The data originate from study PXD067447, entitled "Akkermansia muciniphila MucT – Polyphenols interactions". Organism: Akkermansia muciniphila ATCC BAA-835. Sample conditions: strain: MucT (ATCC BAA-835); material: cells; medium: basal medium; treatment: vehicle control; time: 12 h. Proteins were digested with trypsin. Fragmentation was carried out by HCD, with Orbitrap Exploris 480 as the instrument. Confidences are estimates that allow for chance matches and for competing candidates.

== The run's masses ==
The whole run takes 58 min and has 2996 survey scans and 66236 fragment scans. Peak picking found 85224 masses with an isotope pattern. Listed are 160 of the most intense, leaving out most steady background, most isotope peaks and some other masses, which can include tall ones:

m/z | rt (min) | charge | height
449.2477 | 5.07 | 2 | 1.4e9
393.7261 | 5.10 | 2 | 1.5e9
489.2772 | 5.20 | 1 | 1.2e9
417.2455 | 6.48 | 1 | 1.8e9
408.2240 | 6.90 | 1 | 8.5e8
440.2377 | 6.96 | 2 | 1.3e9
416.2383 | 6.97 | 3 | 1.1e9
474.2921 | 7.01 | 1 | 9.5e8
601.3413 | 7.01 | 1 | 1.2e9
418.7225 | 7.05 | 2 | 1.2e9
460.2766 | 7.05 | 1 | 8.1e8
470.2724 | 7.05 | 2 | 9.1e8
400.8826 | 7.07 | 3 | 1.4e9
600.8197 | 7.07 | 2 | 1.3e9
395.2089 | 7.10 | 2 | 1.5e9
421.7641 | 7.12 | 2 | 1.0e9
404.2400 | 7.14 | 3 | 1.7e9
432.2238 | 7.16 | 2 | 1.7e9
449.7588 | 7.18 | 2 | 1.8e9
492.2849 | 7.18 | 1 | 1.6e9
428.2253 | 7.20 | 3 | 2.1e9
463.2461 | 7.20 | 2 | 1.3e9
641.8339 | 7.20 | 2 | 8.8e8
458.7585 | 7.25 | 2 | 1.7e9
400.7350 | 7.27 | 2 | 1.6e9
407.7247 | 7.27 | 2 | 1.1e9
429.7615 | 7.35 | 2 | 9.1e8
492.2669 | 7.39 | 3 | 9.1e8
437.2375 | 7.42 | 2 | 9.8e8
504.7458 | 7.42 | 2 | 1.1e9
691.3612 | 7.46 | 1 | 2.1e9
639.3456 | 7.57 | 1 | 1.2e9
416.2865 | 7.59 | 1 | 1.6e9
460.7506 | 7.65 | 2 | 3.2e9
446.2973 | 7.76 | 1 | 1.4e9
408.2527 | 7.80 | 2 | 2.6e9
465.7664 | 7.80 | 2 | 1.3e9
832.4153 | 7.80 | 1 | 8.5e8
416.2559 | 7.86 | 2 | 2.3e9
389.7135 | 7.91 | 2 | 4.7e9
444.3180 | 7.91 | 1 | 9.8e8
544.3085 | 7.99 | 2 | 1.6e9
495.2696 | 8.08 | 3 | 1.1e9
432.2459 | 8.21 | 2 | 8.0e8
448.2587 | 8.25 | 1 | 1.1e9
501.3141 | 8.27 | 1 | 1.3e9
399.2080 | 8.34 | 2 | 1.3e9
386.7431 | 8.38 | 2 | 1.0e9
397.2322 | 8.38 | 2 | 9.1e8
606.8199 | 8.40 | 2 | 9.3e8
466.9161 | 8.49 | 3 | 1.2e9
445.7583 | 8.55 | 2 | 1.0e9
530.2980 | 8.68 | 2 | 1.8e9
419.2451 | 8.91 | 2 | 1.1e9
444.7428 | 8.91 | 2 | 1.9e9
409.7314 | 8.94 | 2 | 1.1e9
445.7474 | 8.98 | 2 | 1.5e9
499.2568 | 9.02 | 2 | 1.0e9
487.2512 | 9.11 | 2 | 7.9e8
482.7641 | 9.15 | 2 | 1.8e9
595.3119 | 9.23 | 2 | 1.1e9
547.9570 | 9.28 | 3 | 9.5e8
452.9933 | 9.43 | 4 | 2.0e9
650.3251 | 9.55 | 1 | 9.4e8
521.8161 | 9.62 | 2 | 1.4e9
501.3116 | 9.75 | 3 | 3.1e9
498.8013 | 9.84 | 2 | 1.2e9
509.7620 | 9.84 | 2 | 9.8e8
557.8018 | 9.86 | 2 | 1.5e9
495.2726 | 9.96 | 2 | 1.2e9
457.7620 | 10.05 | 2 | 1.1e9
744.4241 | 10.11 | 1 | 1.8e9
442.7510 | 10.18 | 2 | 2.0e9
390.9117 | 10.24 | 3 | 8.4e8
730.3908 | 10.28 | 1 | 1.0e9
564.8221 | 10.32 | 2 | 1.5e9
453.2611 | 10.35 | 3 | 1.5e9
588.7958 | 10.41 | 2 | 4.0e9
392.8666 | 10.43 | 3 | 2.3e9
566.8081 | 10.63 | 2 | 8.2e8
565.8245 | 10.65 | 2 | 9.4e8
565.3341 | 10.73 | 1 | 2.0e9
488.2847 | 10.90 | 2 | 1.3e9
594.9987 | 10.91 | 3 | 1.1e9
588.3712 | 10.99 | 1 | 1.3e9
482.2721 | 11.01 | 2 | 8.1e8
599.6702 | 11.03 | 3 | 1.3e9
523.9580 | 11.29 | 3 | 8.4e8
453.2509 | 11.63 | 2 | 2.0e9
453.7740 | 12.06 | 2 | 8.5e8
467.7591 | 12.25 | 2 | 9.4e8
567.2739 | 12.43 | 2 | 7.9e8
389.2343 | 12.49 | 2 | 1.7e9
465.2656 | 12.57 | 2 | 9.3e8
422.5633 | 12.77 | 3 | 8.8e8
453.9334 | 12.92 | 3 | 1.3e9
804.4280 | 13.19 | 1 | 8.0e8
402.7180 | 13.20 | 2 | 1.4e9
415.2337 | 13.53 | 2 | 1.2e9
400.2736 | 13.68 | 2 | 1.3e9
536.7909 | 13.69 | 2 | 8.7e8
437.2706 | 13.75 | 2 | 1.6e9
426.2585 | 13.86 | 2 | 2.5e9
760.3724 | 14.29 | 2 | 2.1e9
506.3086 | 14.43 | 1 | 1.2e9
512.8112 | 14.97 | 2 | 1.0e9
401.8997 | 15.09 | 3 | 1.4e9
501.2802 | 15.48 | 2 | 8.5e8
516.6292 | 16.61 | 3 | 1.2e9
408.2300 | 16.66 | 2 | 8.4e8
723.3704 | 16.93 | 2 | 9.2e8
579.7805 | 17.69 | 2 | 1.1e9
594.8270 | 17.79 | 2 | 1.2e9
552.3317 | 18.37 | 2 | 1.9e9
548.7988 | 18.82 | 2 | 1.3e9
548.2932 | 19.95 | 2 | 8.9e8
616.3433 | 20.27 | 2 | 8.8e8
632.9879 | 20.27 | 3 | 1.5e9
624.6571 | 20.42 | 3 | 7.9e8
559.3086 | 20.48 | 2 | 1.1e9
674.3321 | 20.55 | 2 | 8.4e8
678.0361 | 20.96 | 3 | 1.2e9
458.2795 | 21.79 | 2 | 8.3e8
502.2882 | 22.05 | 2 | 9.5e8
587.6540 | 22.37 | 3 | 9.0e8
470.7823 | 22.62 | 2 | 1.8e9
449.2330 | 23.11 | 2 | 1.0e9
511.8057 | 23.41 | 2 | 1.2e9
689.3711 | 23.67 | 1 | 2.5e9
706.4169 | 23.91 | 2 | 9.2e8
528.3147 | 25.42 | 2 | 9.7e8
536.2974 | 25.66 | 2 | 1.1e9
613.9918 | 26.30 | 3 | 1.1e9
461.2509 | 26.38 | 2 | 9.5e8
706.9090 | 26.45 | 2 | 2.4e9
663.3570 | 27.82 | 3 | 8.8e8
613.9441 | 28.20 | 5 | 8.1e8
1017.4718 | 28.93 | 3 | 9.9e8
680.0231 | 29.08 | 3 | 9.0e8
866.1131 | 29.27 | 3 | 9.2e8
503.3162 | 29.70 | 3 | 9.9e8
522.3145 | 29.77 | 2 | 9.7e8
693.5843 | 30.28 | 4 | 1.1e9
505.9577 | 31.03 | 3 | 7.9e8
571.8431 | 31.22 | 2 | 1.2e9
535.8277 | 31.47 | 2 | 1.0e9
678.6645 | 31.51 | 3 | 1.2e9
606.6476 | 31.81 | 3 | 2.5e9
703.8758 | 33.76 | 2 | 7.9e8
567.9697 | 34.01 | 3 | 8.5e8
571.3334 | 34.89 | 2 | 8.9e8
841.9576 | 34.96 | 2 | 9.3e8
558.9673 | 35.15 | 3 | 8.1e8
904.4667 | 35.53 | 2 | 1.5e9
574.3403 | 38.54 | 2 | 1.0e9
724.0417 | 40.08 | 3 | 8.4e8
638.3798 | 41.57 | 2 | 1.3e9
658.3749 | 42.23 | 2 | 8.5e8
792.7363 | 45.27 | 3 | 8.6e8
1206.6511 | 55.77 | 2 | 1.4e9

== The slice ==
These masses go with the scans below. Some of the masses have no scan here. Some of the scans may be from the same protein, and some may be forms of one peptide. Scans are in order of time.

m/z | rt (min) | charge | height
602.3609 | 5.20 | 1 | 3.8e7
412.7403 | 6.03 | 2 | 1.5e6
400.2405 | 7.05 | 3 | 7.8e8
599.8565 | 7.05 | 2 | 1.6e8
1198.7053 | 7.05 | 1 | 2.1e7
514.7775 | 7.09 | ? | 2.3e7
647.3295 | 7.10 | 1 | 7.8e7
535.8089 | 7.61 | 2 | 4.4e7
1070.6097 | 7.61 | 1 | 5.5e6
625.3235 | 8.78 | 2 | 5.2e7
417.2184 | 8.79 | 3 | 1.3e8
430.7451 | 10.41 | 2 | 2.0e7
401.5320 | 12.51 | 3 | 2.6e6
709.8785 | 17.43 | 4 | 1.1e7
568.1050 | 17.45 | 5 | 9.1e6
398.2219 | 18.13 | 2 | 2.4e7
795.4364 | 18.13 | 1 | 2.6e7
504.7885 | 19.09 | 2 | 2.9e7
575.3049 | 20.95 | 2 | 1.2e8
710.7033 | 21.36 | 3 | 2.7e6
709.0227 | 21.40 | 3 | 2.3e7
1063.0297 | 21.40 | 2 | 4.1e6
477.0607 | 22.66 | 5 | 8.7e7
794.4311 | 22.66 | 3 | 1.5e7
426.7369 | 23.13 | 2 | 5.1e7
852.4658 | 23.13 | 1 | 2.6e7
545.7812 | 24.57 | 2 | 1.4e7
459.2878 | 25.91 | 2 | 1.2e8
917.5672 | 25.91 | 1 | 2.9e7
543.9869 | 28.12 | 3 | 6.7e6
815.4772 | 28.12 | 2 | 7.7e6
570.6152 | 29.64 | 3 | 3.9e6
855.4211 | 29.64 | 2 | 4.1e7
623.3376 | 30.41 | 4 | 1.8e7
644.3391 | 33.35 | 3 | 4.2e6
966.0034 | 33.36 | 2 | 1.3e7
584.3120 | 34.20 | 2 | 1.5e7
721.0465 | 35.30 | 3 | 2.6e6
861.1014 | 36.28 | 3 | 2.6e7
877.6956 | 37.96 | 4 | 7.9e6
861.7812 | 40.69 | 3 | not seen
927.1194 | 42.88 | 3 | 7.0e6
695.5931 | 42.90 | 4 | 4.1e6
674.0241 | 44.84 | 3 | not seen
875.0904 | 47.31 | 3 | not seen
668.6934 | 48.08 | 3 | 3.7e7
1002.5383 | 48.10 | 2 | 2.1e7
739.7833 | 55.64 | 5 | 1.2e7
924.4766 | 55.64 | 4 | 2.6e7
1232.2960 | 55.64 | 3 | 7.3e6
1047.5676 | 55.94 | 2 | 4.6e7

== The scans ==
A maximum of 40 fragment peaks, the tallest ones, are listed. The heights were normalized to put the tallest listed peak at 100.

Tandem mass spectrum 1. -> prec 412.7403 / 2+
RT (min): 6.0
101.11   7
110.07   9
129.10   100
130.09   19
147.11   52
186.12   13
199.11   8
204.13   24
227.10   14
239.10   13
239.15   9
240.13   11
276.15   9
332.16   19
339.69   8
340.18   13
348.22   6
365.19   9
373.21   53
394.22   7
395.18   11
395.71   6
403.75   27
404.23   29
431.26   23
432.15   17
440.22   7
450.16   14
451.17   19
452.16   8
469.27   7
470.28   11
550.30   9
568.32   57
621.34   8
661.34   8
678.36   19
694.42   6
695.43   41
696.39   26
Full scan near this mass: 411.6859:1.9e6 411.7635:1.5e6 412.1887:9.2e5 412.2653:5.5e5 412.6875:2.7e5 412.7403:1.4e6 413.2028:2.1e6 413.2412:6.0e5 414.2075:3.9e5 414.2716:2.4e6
Candidate: KQHGGIGK
Certainty: 99%
Marked peaks:
y1 147.11
y2 204.13
y5 431.26
y6 568.32
y7 696.39
b3 394.22
b6 621.34
b7 678.36
b7^2 339.69
y1-H2O 129.10
y1-NH3 130.09
y2-H2O 186.12
y7-NH3^2 340.18
b2-H2O 239.15
b2-NH3 240.13
b7-NH3 661.34
a1 101.11
parent-NH3^2 404.23
int. HGGI 365.19
immonium H 110.07

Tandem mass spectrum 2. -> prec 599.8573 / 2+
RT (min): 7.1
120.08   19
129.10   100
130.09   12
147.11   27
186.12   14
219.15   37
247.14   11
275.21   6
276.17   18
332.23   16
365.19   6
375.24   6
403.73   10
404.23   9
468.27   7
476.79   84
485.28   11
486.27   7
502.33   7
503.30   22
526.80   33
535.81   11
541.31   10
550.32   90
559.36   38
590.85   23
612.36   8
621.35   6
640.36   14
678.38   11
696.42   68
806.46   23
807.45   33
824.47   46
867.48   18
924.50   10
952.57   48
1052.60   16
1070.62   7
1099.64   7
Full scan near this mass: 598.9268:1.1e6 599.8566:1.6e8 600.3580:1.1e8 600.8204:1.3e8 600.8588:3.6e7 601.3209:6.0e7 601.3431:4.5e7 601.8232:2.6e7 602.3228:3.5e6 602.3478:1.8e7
Compared with scan 1, the neutral mass is about 374.23 Da heavier. The peaks in common include that scan's y1. Moved by the same mass, divided by the ion's charge: that scan's b7 to 1052.60 (b10 here), b7^2 to 526.80 (b10^2 here).
Candidate: VFKQHGGIGKK
Certainty: 99%
Marked peaks:
y1 147.11
y2 275.21
y3 332.23
y5 502.33
y6 559.36
y7 696.42
y8 824.47
y9 952.57
y9^2 476.79
y10 1099.64
y10^2 550.32
b2 247.14
b3 375.24
b4 503.30
b5 640.36
b8 867.48
b9 924.50
b10 1052.60
b10^2 526.80
y1-H2O 129.10
y1-NH3 130.09
y8-NH3 807.45
y8-NH3^2 404.23
y9-NH3^2 468.27
b4-H2O 485.28
b4-NH3 486.27
a2 219.15
a5 612.36
parent-H2O^2 590.85
int. GK 186.12
int. FK 276.17
int. HGGI 365.19
immonium F 120.08

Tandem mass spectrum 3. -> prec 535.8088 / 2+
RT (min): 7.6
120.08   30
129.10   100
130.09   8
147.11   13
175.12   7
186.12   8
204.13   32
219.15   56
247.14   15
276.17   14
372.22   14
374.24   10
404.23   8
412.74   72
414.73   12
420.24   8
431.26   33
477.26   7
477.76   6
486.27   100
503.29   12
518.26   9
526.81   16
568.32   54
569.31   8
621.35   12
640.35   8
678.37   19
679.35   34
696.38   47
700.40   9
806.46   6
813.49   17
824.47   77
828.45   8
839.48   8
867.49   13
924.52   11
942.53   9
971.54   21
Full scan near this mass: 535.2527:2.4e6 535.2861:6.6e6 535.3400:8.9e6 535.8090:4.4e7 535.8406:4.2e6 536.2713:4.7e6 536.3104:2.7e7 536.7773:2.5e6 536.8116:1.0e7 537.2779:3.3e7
Compared with scan 2, this peptide measures about 128.10 Da lighter. Recurring here: that scan's b2, b4, b5, b8 and y1. Moved by the same mass: scan 2's y3 to 204.13 (y2 here), y5 to 374.24 (y4 here), y6 to 431.26 (y5 here), y7 to 568.32 (y6 here), y8 to 696.38 (y7 here).
Candidate: VFKQHGGIGK
Certainty: 99%
Marked peaks:
y1 147.11
y2 204.13
y4 374.24
y5 431.26
y6 568.32
y7 696.38
y8 824.47
y8^2 412.74
y9 971.54
y9^2 486.27
b2 247.14
b4 503.29
b5 640.35
b8 867.49
y1-H2O 129.10
y1-NH3 130.09
y2-H2O 186.12
y8-NH3^2 404.23
y9-NH3^2 477.76
a2 219.15
int. FK 276.17
immonium F 120.08

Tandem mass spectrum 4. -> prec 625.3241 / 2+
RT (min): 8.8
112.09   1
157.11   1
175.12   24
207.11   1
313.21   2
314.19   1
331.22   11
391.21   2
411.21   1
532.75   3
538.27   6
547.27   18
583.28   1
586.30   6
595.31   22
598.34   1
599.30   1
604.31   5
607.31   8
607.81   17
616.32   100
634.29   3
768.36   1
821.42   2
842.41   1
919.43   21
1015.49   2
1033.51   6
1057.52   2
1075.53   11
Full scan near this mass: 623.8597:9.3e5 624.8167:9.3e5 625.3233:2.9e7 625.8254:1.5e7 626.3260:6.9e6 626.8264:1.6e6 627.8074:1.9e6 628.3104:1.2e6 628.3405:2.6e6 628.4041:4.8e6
Candidate: SFRNEGIDRR
Certainty: 90%
Marked peaks:
y1 175.12
y2 331.22
b3 391.21
b5 634.29
b8 919.43
b9 1075.53
b9^2 538.27
y1-H2O 157.11
y2-H2O 313.21
y2-NH3 314.19
y5-H2O 598.34
y7-NH3 842.41
b9-H2O 1057.52
a2 207.11
parent-H2O^2 616.32
immonium R-NH3 112.09

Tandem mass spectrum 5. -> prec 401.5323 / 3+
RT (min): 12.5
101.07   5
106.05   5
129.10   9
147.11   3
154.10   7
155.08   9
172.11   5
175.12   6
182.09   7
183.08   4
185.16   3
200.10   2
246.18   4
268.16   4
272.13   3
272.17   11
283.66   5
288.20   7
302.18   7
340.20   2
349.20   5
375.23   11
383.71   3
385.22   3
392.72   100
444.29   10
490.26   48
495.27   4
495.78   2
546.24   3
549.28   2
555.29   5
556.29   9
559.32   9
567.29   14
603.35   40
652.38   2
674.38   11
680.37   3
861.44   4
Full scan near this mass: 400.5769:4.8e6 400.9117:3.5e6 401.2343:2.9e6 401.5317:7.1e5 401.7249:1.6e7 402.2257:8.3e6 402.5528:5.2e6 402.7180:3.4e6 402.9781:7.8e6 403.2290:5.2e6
Candidate: no confident match

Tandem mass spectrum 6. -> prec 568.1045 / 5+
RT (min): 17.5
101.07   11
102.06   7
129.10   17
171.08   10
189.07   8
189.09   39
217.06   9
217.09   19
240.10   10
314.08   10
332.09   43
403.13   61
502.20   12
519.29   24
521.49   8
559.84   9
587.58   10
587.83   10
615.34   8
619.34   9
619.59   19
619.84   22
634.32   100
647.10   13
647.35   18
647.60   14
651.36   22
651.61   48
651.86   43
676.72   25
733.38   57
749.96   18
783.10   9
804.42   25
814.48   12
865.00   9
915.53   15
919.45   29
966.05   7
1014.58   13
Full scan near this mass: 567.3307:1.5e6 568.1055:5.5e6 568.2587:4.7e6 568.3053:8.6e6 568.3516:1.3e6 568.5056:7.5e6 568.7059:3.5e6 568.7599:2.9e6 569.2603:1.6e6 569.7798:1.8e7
Candidate: SEQQQAHPTTTESELIAVRRDKLAK
Certainty: 90%
Marked peaks:
y13^2 749.96
y14^2 814.48
y15^2 865.00
y16^2 915.53
y17^2 966.05
y18^2 1014.58
y18^3 676.72
y1-H2O 129.10
a2 189.09
immonium Q 101.07
immonium E 102.06

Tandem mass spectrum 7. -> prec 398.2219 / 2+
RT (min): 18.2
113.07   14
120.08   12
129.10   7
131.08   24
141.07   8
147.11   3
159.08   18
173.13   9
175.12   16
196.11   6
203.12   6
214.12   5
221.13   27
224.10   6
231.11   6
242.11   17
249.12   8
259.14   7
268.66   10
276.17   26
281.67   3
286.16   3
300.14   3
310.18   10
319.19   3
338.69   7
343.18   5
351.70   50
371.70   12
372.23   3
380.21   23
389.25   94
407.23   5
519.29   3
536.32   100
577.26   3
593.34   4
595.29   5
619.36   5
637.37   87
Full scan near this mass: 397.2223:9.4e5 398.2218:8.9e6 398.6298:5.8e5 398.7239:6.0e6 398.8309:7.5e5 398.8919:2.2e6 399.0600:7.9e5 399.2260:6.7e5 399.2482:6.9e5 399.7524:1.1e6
Candidate: GTTFLTR
Certainty: 99%
Marked peaks:
y1 175.12
y2 276.17
y3 389.25
y4 536.32
y4^2 268.66
y5 637.37
y5^2 319.19
b2 159.08
y2-NH3 259.14
y4-NH3 519.29
y5-H2O 619.36
y5-H2O^2 310.18
b2-H2O 141.07
b3-H2O 242.11
a2 131.08
int. TF-CO 221.13
int. TF-H2O 231.11
int. TF 249.12
immonium F 120.08

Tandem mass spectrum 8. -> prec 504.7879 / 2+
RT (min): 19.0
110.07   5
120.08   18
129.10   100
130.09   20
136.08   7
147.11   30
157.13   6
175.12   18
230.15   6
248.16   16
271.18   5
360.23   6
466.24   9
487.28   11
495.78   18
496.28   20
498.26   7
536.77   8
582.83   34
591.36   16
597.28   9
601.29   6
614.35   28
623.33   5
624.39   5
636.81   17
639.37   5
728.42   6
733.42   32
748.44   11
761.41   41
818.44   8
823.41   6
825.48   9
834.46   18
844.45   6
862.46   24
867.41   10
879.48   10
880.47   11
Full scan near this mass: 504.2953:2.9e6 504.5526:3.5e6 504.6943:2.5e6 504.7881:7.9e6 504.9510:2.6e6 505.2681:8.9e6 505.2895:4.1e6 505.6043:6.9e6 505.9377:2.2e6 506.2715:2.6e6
Candidate: RLMVGGFTK
Certainty: 90%
Marked peaks:
y1 147.11
y2 248.16
b6 614.35
b7 761.41
b8 862.46
y1-H2O 129.10
y1-NH3 130.09
y2-H2O 230.15
b8-H2O 844.45
a7 733.42
a8 834.46
parent-H2O^2 495.78
immonium F 120.08
parent-H2O^2 M+1 496.28

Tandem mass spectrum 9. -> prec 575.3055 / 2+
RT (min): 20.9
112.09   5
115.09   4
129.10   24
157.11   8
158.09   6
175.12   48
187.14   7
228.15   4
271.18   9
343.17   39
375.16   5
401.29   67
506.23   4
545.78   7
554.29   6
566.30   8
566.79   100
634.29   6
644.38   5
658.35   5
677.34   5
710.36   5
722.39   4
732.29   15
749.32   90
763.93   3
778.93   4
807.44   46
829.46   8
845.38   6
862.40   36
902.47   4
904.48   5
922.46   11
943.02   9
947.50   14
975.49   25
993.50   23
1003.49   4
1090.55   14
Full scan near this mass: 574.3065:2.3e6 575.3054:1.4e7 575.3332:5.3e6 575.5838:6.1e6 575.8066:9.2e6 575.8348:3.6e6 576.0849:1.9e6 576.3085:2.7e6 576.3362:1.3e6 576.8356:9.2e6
Candidate: RADYQDLIR
Certainty: 99%
Marked peaks:
y1 175.12
y3 401.29
y5 644.38
y6 807.44
y7 922.46
y8 993.50
b2 228.15
b3 343.17
b4 506.23
b5 634.29
b6 749.32
b6^2 375.16
b7 862.40
b8 975.49
y1-H2O 157.11
y1-NH3 158.09
y2-NH3 271.18
b6-NH3 732.29
b7-NH3 845.38
a8 947.50
parent-H2O^2 566.30
parent-NH3^2 566.79
immonium R-NH3 112.09

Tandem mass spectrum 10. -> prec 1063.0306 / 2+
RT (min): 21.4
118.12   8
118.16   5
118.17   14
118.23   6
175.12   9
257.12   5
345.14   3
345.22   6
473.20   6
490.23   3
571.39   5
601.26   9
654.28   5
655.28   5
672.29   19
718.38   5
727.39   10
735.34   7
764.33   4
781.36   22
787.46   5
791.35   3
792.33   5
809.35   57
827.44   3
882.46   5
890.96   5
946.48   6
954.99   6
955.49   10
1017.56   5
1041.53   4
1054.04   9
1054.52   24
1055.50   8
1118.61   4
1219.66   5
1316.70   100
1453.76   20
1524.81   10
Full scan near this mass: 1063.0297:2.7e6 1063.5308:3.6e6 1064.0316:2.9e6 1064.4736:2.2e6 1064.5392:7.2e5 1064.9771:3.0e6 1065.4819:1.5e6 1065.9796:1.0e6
Candidate: SEQQQAHPTTTESELIAVR
Certainty: 99%
Marked peaks:
y1 175.12
y3 345.22
y5 571.39
y7 787.46
y9 1017.56
y10 1118.61
y12 1316.70
y13 1453.76
y13^2 727.39
y14 1524.81
y16^2 890.96
y17^2 954.99
b3 345.14
b4 473.20
b5 601.26
b6 672.29
b7 809.35
y13-H2O^2 718.38
y17-NH3^2 946.48
b6-H2O 654.28
b7-NH3 792.33
a7 781.36
parent-NH3^2 1054.52
int. QQ 257.12
y17^2 M+1 955.49

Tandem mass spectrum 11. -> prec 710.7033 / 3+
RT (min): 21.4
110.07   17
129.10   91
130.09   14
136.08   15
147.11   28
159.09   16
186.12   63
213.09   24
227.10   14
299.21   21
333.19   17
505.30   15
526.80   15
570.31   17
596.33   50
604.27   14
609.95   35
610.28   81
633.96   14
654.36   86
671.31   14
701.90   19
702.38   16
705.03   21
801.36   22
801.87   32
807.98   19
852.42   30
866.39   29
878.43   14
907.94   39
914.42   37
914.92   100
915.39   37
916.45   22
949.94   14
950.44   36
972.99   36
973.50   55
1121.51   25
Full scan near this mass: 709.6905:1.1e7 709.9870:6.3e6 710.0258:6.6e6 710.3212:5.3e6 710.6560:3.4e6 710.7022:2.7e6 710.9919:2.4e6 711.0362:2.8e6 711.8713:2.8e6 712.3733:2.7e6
Candidate: GKIQGFLHKNEVDETTWK
Certainty: 90%
Marked peaks:
y1 147.11
y2 333.19
y7 878.43
y9 1121.51
y14^2 852.42
y15^2 916.45
y16^2 972.99
b2 186.12
b3 299.21
b9^2 505.30
y1-H2O 129.10
y1-NH3 130.09
y15-NH3^2 907.94
parent-NH3^3 705.03
immonium H 110.07
immonium W 159.09
y16^2 M+1 973.50

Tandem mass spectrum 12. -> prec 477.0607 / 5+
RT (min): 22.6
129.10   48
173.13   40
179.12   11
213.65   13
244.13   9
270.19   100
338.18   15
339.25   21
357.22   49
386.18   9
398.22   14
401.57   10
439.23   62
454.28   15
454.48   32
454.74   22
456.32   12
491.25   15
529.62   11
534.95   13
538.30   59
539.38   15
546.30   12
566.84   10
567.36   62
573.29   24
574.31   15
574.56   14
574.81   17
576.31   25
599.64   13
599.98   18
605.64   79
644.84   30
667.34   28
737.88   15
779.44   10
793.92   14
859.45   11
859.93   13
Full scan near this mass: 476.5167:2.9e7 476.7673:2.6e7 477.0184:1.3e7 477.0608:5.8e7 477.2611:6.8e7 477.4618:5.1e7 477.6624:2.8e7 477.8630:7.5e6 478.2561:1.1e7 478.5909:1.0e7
Candidate: SLRPLPDKWHGLADKEVTYR
Certainty: 99%
Marked peaks:
y2 338.18
y3 439.23
y4 538.30
y5 667.34
y6^2 398.22
y8^2 491.25
y10^2 576.31
y11^2 644.84
y12^2 737.88
y13^3 534.95
y14^3 573.29
y15^3 605.64
b3 357.22
b3^2 179.12
b4 454.28
b5 567.36
b7 779.44
b14^2 793.92
b14^3 529.62
a2 173.13
int. DK 244.13

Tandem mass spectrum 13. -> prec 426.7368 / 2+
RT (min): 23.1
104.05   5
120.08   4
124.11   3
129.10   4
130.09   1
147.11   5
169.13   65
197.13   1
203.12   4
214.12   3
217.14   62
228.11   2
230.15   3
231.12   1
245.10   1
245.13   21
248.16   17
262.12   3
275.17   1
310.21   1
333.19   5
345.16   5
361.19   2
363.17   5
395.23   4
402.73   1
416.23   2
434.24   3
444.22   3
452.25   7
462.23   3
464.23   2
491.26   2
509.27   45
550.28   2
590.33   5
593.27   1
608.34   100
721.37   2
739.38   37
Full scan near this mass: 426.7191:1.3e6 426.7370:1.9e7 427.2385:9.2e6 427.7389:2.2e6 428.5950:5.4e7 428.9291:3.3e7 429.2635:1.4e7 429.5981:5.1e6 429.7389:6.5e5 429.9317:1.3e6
Candidate: LMVGGFTK
Certainty: 99%
Marked peaks:
y1 147.11
y2 248.16
y3 395.23
y4 452.25
y5 509.27
y6 608.34
y7 739.38
b2 245.13
y1-H2O 129.10
y1-NH3 130.09
y2-H2O 230.15
y4-H2O 434.24
y5-H2O 491.26
y6-H2O 590.33
y7-H2O 721.37
y7-H2O^2 361.19
a2 217.14
int. MV-CO 203.12
int. VGG 214.12
int. MV 231.12
int. GGF 262.12
int. MVGG 345.16
int. GGFT 363.17
immonium M 104.05
immonium F 120.08

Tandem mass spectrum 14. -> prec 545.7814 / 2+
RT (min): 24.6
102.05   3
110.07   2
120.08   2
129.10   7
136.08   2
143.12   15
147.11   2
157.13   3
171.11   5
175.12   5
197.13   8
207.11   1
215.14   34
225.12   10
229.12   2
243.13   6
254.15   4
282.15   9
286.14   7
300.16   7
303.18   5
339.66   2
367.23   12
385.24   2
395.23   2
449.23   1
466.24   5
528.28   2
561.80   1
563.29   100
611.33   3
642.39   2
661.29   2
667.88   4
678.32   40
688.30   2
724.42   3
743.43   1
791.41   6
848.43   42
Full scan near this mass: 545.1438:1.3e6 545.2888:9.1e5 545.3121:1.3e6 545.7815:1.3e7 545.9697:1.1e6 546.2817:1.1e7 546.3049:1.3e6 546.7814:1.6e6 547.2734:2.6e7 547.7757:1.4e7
Candidate: ELGIDPYGAR
Certainty: 99%
Marked peaks:
y1 175.12
y3 303.18
y4 466.24
y5 563.29
y5^2 282.15
y6 678.32
y6^2 339.66
y7 791.41
y8 848.43
b2 243.13
b3 300.16
y6-NH3 661.29
b2-H2O 225.12
b4-H2O 395.23
a1 102.05
a2 215.14
int. LG-CO 143.12
int. LG 171.11
int. ID 229.12
int. GID 286.14
immonium Y 136.08

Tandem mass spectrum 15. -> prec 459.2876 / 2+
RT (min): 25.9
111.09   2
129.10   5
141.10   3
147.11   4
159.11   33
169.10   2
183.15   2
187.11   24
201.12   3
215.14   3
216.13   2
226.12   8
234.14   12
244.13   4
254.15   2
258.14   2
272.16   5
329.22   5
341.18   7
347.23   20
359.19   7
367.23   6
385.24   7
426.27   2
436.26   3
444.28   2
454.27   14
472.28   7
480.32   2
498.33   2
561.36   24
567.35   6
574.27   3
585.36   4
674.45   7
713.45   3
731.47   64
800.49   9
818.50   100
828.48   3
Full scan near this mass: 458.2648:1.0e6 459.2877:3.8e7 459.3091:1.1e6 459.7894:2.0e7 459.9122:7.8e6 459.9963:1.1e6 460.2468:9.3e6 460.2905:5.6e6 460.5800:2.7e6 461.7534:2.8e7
Candidate: VSGLTILSK
Certainty: 99%
Marked peaks:
y1 147.11
y2 234.14
y3 347.23
y5 561.36
y6 674.45
y7 731.47
y8 818.50
b2 187.11
b3 244.13
y1-H2O 129.10
y3-H2O 329.22
y8-H2O 800.49
b2-H2O 169.10
b3-H2O 226.12
a2 159.11
a3 216.13
int. LS 201.12
int. LT 215.14
int. GLT-H2O 254.15
int. SGL 258.14
int. GLT 272.16
int. SGLT 359.19
int. GLTI 385.24

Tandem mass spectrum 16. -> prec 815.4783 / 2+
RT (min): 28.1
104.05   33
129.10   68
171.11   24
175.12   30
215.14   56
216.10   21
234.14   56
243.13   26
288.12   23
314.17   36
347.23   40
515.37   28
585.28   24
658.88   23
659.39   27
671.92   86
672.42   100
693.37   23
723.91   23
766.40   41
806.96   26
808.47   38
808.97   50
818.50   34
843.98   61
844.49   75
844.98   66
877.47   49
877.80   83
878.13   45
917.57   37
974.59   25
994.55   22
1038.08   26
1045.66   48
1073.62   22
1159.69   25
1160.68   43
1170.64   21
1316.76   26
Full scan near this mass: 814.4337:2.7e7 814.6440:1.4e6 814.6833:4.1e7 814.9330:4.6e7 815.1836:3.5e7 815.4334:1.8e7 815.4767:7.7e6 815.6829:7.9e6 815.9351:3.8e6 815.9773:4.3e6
Against scan 15, the neutral mass is about 712.38 Da heavier. The peaks in common include scan 15's y2, y3 and y8.
Candidate: TGEPTVKVSGLTILSK
Certainty: 90%
Marked peaks:
y2 234.14
y3 347.23
y8 818.50
y9 917.57
y10 1045.66
y13^2 671.92
b3 288.12
b6 585.28
b12 1170.64
y1-H2O 129.10
parent-NH3^2 806.96
y13^2 M+1 672.42

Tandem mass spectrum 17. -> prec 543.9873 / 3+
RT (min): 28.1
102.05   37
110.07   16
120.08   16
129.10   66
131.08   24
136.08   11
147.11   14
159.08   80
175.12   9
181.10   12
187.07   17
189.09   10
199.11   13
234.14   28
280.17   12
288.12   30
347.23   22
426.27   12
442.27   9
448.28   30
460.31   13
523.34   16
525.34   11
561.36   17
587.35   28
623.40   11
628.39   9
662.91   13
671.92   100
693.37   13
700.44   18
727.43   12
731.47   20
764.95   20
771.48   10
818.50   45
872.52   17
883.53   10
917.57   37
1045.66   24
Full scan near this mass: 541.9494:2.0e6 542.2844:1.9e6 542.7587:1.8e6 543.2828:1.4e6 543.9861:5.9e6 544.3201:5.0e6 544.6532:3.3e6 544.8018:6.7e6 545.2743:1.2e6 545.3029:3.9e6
The same neutral mass as scan 16, at another charge and at about the same time. Recurring here: that scan's b3, y2, y3, y8, y9, y10 and y13^2.
Candidate: TGEPTVKVSGLTILSK
Certainty: 99%
Marked peaks:
y1 147.11
y2 234.14
y3 347.23
y4 460.31
y5 561.36
y7 731.47
y8 818.50
y9 917.57
y10 1045.66
y10^2 523.34
y12^2 623.40
y13^2 671.92
y13^3 448.28
y15^2 764.95
b2 159.08
b3 288.12
y1-H2O 129.10
y13-H2O^2 662.91
y14-H2O^2 727.43
a2 131.08
int. PT-H2O 181.10
int. GE 187.07
int. PT 199.11
int. PTVK 426.27
int. PTVKV 525.34
immonium E 102.05

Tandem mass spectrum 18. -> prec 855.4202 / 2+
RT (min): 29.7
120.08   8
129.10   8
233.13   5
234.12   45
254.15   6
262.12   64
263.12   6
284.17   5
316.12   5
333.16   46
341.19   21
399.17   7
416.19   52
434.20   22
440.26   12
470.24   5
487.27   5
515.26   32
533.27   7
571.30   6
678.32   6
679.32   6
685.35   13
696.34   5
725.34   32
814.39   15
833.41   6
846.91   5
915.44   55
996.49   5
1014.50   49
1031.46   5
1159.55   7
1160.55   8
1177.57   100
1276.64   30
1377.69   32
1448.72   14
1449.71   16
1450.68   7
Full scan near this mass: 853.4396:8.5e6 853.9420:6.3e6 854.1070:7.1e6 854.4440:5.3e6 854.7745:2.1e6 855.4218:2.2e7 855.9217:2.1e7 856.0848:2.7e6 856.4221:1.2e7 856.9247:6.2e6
Candidate: NFATVYVTENMVGHK
Certainty: 99%
Marked peaks:
y2 284.17
y3 341.19
y4 440.26
y6 685.35
y7 814.39
y8 915.44
y9 1014.50
y10 1177.57
y11 1276.64
y12 1377.69
y13 1448.72
b2 262.12
b3 333.16
b4 434.20
b5 533.27
b6 696.34
y1-H2O 129.10
y9-H2O 996.49
y10-H2O 1159.55
y10-NH3 1160.55
b4-H2O 416.19
b5-H2O 515.26
b6-H2O 678.32
a2 234.12
parent-NH3^2 846.91
immonium F 120.08
y13 M+1 1449.71

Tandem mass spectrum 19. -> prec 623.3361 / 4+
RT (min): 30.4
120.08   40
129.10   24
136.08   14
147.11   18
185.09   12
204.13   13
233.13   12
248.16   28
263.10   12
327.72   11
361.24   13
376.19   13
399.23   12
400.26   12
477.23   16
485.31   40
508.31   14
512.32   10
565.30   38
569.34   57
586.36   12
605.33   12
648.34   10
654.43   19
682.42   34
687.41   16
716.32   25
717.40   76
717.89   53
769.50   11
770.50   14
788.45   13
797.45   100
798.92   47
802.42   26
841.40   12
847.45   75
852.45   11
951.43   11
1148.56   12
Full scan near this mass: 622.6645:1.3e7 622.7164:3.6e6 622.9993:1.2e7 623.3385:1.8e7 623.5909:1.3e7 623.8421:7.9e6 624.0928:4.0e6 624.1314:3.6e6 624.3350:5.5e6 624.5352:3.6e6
Candidate: IRELGIDPYGARFDVTTTPAGLK
Certainty: 90%
Marked peaks:
y1 147.11
y5 485.31
y7 687.41
y8 788.45
y14^2 717.40
y15^2 798.92
y16^2 847.45
y16^3 565.30
b4 512.32
b5 569.34
b6 682.42
b7 797.45
b14^2 802.42
y1-H2O 129.10
a6 654.43
int. FD 263.10
immonium F 120.08
immonium Y 136.08

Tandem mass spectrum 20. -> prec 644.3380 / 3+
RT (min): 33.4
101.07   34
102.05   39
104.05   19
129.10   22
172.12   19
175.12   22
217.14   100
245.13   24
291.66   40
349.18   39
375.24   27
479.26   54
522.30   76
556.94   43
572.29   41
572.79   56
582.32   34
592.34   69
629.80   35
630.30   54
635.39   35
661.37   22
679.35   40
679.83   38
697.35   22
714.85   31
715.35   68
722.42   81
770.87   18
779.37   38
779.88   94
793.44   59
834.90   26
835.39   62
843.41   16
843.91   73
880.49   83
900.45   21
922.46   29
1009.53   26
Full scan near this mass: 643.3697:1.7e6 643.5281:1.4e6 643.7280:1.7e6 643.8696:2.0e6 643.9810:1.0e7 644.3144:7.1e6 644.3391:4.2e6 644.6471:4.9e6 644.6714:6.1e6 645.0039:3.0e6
Candidate: HLDLISNEESASLFVTR
Certainty: 90%
Marked peaks:
y1 175.12
y3 375.24
y4 522.30
y5 635.39
y6 722.42
y8 880.49
y9 1009.53
b4 479.26
b5 592.34
b8 922.46
b6-H2O 661.37
immonium E 102.05

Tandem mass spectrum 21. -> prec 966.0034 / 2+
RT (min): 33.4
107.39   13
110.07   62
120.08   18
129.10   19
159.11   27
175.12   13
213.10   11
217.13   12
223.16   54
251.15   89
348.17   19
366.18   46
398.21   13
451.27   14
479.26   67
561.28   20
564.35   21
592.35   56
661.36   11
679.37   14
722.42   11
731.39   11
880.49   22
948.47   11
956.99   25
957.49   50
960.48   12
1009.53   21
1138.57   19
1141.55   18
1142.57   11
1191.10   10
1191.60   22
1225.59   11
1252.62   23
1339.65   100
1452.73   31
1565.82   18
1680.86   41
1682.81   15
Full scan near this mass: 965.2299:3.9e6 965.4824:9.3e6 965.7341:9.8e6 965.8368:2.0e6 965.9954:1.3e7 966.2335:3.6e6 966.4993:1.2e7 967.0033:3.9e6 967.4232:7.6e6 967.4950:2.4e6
Same neutral mass as scan 20, in a different charge state and at about the same time. The peaks in common include scan 20's b4, b5, y1, y6, y8 and y9.
Candidate: HLDLISNEESASLFVTR
Certainty: 90%
Marked peaks:
y1 175.12
y6 722.42
y8 880.49
y9 1009.53
y10 1138.57
y11 1252.62
y12 1339.65
y13 1452.73
y14 1565.82
y15 1680.86
b2 251.15
b3 366.18
b4 479.26
b5 592.35
b6 679.37
y10-NH3^2 561.28
b3-H2O 348.17
a2 223.16
a4 451.27
a5 564.35
parent-H2O^2 956.99
parent-NH3^2 957.49
immonium H 110.07
immonium F 120.08

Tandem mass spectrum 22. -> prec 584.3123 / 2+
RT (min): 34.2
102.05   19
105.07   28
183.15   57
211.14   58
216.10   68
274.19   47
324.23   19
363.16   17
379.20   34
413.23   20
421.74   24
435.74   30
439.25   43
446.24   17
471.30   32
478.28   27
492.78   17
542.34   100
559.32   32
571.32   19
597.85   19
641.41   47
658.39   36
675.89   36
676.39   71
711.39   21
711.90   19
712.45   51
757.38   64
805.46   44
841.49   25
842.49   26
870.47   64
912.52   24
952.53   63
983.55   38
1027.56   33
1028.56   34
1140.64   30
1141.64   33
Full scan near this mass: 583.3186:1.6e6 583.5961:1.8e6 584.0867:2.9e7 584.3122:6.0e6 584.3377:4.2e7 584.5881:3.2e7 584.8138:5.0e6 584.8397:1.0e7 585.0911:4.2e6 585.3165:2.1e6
Candidate: SQFFVIGDVR
Certainty: 99%
Marked peaks:
y2 274.19
y4 446.24
y5 559.32
y6 658.39
y7 805.46
y8 952.53
b2 216.10
b3 363.16
Probable co-eluting peptide: KREVEDLLPLLDAEAVAARPK, 4+, precursor 584.09. Ions: y4 471.30, y5 542.34, y6 641.41, y7 712.45, b6 757.38, y8 841.49, b7 870.47, y9 912.52, b8 983.55, y10 1027.56, y11 1140.64

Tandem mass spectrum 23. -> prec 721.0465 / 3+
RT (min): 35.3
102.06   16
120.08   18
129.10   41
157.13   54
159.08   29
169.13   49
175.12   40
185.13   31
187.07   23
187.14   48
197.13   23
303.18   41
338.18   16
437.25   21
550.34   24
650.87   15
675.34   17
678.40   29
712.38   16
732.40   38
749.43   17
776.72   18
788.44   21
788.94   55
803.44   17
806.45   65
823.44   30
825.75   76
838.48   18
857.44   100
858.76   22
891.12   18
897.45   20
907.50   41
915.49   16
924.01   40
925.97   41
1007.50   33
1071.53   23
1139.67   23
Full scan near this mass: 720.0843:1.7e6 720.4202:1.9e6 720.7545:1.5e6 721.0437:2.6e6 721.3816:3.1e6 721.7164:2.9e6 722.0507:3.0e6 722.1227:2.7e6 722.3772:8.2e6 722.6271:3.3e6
Candidate: DAEGNVLYTIDLSRPWRR
Certainty: 60%
Marked peaks:
y1 175.12
y12^2 788.44
b2 187.07
a2 159.08
immonium E 102.06

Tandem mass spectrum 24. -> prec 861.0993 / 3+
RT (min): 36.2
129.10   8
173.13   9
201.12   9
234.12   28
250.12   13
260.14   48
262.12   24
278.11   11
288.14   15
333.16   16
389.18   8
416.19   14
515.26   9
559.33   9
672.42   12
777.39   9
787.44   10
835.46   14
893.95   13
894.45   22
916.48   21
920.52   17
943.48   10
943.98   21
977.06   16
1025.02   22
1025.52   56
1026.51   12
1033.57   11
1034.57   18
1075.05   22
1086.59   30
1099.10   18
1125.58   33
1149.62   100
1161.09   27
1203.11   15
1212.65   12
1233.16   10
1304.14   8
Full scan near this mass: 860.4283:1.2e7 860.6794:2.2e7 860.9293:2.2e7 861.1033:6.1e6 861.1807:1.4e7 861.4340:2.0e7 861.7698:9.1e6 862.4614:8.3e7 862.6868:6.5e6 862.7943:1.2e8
Compared with scan 18, this peptide measures about 871.45 Da heavier. Recurring here: that scan's b2 and b3. Moved by the same mass: that scan's y3 to 1212.65 (y11 here).
Candidate: NFATVYVTENMVGHKLGEFAPTR
Certainty: 90%
Marked peaks:
y7 777.39
y11 1212.65
y16^2 893.95
y17^2 943.48
y18^2 1025.02
b2 262.12
b3 333.16
b4-H2O 416.19
b5-H2O 515.26
b16-NH3^2 894.45
a2 234.12
int. MVG 288.14
y17^2 M+1 943.98

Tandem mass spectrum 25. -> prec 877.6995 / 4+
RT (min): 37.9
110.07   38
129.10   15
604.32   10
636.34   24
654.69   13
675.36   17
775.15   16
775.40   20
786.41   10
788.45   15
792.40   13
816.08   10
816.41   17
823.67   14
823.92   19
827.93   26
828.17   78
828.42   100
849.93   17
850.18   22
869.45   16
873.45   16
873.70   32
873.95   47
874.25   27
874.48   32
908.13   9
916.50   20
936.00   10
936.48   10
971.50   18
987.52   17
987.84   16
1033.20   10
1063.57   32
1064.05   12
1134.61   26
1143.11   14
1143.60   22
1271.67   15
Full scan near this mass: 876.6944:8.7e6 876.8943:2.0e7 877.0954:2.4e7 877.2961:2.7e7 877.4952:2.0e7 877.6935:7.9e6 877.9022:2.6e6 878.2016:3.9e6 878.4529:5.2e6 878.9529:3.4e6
Candidate: no reliable match

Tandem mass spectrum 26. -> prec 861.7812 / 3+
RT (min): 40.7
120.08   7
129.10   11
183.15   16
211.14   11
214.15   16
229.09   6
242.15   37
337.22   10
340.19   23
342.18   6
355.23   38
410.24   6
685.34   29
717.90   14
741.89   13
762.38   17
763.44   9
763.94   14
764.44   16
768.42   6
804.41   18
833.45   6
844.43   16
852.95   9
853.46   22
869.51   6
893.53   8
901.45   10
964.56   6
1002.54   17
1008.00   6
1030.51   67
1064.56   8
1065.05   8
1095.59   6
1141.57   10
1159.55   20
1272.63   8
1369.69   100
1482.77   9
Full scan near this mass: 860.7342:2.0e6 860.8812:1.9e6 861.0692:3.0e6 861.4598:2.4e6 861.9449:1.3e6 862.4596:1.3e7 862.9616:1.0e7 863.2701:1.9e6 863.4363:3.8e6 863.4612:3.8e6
Candidate: not identified

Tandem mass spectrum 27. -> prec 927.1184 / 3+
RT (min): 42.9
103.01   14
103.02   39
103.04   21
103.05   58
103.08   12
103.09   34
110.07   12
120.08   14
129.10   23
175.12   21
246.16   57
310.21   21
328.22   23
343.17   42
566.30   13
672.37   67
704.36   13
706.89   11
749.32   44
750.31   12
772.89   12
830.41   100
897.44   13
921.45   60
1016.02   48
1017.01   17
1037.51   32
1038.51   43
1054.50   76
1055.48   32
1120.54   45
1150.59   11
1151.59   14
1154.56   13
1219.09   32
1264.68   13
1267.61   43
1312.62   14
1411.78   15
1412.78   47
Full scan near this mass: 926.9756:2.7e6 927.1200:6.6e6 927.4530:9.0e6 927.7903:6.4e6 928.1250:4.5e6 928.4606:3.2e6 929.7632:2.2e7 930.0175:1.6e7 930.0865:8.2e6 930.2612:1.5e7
Relative to scan 9, this peptide measures about 1629.74 Da heavier. Shared peaks include scan 9's b3, b6 and y1.
Candidate: RADYQDLIRGVAGEDWFDISPEAR
Certainty: 90%
Marked peaks:
y1 175.12
y2 246.16
y6 672.37
y9 1120.54
y18^2 1016.02
y21^2 1219.09
b3 343.17
b6 749.32
b9^2 566.30
b14^2 772.89
b15^2 830.41
b18^2 1054.50
b20^2 1154.56
b22^2 1267.61
parent-NH3^3 921.45
immonium F 120.08

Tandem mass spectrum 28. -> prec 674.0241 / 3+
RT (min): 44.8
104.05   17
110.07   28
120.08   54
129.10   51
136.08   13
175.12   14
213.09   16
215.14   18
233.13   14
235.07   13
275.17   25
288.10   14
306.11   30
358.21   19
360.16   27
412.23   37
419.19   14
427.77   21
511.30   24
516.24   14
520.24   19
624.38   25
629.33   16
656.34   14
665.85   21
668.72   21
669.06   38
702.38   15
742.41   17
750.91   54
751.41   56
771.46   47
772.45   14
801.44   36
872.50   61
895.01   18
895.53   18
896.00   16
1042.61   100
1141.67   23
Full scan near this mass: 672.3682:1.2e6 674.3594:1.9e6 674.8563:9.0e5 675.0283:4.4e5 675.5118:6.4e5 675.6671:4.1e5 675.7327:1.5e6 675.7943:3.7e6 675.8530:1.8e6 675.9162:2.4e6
Candidate: ASM(+15.99)ITPDFVGLTFLVHAGK
Certainty: 99%
Marked peaks:
y3 275.17
y4 412.23
y5 511.30
y6 624.38
y7 771.46
y8 872.50
y10 1042.61
y11 1141.67
y13^2 702.38
y14^2 750.91
y15^2 801.44
b3 306.11
b4 419.19
b5 520.24
y1-H2O 129.10
y14-NH3^2 742.41
b3-H2O 288.10
int. PD 213.09
int. IT 215.14
int. SM(+15.99) 235.07
int. PDF 360.16
int. PDFVGL 629.33
immonium M 104.05
immonium H 110.07
immonium F 120.08
y14^2 M+1 751.41

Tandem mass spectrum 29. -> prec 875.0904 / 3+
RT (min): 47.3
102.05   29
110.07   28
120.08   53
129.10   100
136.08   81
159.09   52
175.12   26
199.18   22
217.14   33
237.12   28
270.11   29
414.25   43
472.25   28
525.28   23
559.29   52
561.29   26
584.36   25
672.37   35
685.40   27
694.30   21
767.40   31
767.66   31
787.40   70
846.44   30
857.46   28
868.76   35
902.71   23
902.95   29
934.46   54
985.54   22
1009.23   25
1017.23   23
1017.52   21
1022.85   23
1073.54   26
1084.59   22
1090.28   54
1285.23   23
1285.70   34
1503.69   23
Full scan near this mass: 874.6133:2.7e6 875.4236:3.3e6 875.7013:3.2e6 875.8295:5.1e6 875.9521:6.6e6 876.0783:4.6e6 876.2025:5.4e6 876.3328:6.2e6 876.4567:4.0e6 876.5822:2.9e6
Candidate: ADYQDLIRGVAGEDWFDISPEAR
Certainty: 90%
Marked peaks:
y1 175.12
y4 472.25
y5 559.29
y6 672.37
y7 787.40
y8 934.46
y19^2 1073.54
b14 1503.69
immonium E 102.05
immonium F 120.08
immonium Y 136.08
immonium W 159.09

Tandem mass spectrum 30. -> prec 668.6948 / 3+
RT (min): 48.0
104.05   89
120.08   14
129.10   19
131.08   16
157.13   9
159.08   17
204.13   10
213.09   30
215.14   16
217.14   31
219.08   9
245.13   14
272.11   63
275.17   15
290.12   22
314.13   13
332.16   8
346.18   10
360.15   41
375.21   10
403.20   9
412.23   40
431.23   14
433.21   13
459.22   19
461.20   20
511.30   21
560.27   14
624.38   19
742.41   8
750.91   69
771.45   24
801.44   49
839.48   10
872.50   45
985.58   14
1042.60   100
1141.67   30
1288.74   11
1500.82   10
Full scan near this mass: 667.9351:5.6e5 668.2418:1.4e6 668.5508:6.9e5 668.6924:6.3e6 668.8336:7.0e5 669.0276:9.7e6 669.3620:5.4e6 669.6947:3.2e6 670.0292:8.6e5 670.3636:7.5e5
Relative to scan 28, this peptide measures about 15.99 Da lighter. Recurring here: scan 28's y5, y6, y7, y8, y10, y11, y14^2 and y15^2. Shifted by that mass: scan 28's b3 to 290.12, b4 to 403.20.
Candidate: ASMITPDFVGLTFLVHAGK
Certainty: 99%
Marked peaks:
y2 204.13
y3 275.17
y4 412.23
y5 511.30
y6 624.38
y7 771.45
y8 872.50
y9 985.58
y10 1042.60
y11 1141.67
y12 1288.74
y14 1500.82
y14^2 750.91
y15^2 801.44
b2 159.08
b3 290.12
b4 403.20
y1-H2O 129.10
b3-H2O 272.11
a2 131.08
a4 375.21
int. PD 213.09
int. IT 215.14
int. MI-CO 217.14
int. SM 219.08
int. MI 245.13
int. TPD 314.13
int. SMI 332.16
int. MIT 346.18
int. PDF 360.15
int. SMIT 433.21
int. PDFV 459.22
int. TPDF 461.20
immonium M 104.05
immonium F 120.08

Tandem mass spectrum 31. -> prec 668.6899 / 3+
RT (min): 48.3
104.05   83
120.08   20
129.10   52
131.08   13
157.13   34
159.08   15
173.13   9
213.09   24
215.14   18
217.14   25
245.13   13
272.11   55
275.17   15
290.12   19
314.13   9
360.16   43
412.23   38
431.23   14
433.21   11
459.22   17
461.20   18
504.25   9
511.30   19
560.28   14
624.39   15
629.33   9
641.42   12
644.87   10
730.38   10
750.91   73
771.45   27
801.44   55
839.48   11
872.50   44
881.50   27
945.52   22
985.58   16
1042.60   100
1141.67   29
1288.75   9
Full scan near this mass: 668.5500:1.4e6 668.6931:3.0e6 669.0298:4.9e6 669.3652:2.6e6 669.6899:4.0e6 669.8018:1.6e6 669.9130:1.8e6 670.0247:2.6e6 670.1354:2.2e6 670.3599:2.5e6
The same precursor as scan 30 and at about the same time. Shared peaks include that scan's y7, y8, y9, y10, y11, y12, y14^2 and y15^2.
Candidate: ASMITPDFVGLTFLVHAGK
Certainty: 90%
Marked peaks:
y3 275.17
y4 412.23
y5 511.30
y6 624.39
y7 771.45
y8 872.50
y9 985.58
y10 1042.60
y11 1141.67
y12 1288.75
y12^2 644.87
y14^2 750.91
y15^2 801.44
b2 159.08
b3 290.12
b5 504.25
y1-H2O 129.10
b3-H2O 272.11
a2 131.08
int. PD 213.09
int. IT 215.14
int. MI-CO 217.14
int. MI 245.13
int. TPD 314.13
int. PDF 360.16
int. PDFV 459.22
int. TPDF 461.20
int. PDFVGL 629.33
immonium M 104.05
immonium F 120.08

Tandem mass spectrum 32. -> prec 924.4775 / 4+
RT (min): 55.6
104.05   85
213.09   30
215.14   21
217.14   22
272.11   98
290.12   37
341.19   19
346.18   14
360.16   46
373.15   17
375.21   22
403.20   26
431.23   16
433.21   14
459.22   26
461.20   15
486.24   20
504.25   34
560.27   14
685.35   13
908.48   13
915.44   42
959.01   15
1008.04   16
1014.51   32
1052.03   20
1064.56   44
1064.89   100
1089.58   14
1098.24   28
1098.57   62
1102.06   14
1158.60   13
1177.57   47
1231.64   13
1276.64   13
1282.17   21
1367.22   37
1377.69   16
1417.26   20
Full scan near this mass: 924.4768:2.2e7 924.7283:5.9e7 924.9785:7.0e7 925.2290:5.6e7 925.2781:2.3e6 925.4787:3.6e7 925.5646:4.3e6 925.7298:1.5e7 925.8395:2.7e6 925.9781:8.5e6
Against scan 18, this peptide measures about 1985.06 Da heavier. Recurring here: scan 18's y3, y6, y8, y9, y10, y11 and y12.
Candidate: ASMITPDFVGLTFLVHAGKNFATVYVTENMVGHK
Certainty: 90%
Marked peaks:
y3 341.19
y6 685.35
y8 915.44
y9 1014.51
y10 1177.57
y11 1276.64
y12 1377.69
y19^2 1052.03
y22^2 1231.64
y23^2 1282.17
y25^2 1367.22
y29^3 1064.56
y30^3 1098.24
b3 290.12
b4 403.20
b5 504.25
b3-H2O 272.11
b5-H2O 486.24
a4 375.21
int. PD 213.09
int. IT 215.14
int. MIT 346.18
int. PDF 360.16
int. SMIT 433.21
int. PDFV 459.22
int. TPDF 461.20
immonium M 104.05
y29^3 M+1 1064.89
y30^3 M+1 1098.57

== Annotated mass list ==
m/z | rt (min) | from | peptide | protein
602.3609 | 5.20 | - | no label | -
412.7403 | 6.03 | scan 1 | KQHGGIGK | rpsS
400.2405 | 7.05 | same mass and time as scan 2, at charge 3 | VFKQHGGIGKK | rpsS
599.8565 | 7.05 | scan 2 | VFKQHGGIGKK | rpsS
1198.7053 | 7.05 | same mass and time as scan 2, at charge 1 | VFKQHGGIGKK | rpsS
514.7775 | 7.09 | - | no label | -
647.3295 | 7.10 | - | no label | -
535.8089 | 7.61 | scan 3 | VFKQHGGIGK | rpsS
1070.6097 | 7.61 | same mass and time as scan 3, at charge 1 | VFKQHGGIGK | rpsS
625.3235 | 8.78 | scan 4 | SFRNEGIDRR | lysS
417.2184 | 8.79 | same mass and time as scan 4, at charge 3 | SFRNEGIDRR | lysS
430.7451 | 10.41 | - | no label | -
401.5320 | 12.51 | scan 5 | no label | -
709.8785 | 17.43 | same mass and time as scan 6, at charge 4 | SEQQQAHPTTTESELIAVRRDKLAK | lysS
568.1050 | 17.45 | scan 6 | SEQQQAHPTTTESELIAVRRDKLAK | lysS
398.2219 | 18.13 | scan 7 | GTTFLTR | lysS
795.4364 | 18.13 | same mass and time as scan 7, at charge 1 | GTTFLTR | lysS
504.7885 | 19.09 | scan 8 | RLMVGGFTK | lysS
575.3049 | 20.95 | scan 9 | RADYQDLIR | lysS
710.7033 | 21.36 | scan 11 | GKIQGFLHKNEVDETTWK | lysS
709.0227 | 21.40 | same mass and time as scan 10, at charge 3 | SEQQQAHPTTTESELIAVR | lysS
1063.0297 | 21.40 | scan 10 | SEQQQAHPTTTESELIAVR | lysS
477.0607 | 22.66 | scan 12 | SLRPLPDKWHGLADKEVTYR | lysS
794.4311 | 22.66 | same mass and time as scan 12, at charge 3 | SLRPLPDKWHGLADKEVTYR | lysS
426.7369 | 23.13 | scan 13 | LMVGGFTK | lysS
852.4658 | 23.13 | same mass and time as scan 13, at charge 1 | LMVGGFTK | lysS
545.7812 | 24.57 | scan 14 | ELGIDPYGAR | lysS
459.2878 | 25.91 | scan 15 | VSGLTILSK | lysS
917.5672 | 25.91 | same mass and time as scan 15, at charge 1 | VSGLTILSK | lysS
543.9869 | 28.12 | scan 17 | TGEPTVKVSGLTILSK | lysS
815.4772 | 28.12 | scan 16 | TGEPTVKVSGLTILSK | lysS
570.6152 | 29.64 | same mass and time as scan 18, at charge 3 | NFATVYVTENMVGHK | rpsS
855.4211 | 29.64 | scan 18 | NFATVYVTENMVGHK | rpsS
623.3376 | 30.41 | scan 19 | IRELGIDPYGARFDVTTTPAGLK | lysS
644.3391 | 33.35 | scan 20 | HLDLISNEESASLFVTR | lysS
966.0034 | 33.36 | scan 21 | HLDLISNEESASLFVTR | lysS
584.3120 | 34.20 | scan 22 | SQFFVIGDVR | lysS
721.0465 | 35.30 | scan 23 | DAEGNVLYTIDLSRPWRR (uncertain) | lysS, if the peptide is right
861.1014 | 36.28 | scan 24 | NFATVYVTENMVGHKLGEFAPTR | rpsS
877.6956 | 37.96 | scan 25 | no label | -
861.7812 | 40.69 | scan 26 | no label | -
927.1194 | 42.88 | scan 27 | RADYQDLIRGVAGEDWFDISPEAR | lysS
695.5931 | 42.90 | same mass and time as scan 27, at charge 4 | RADYQDLIRGVAGEDWFDISPEAR | lysS
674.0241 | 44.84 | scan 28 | ASM(+15.99)ITPDFVGLTFLVHAGK | rpsS
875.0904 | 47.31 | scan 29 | ADYQDLIRGVAGEDWFDISPEAR | lysS
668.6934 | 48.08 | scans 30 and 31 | ASMITPDFVGLTFLVHAGK | rpsS
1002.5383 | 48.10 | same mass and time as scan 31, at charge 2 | ASMITPDFVGLTFLVHAGK | rpsS
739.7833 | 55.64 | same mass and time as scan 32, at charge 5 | ASMITPDFVGLTFLVHAGKNFATVYVTENMVGHK | rpsS
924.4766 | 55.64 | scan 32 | ASMITPDFVGLTFLVHAGKNFATVYVTENMVGHK | rpsS
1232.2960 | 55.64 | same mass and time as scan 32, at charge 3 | ASMITPDFVGLTFLVHAGKNFATVYVTENMVGHK | rpsS
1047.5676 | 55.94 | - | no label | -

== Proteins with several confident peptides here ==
- Scans 1, 2, 3, 18, 24, 28, 30, 31 and 32: 7 peptides of Small ribosomal subunit protein uS19 (rpsS, B2UMT6). These scans cover residues 37-89 of its 89 residues.
- Scans 4, 6, 7, 8, 9, 10, 11, 12, 13, 14, 15, 16, 17, 19, 20, 21, 22, 27 and 29: 17 peptides of Lysine--tRNA ligase (lysS, B2UQ97). These scans cover residues 2-49, 73-100, 115-157, 160-176, 235-243, 250-259 and 321-344 of its 493 residues. Scan 23 may belong here too.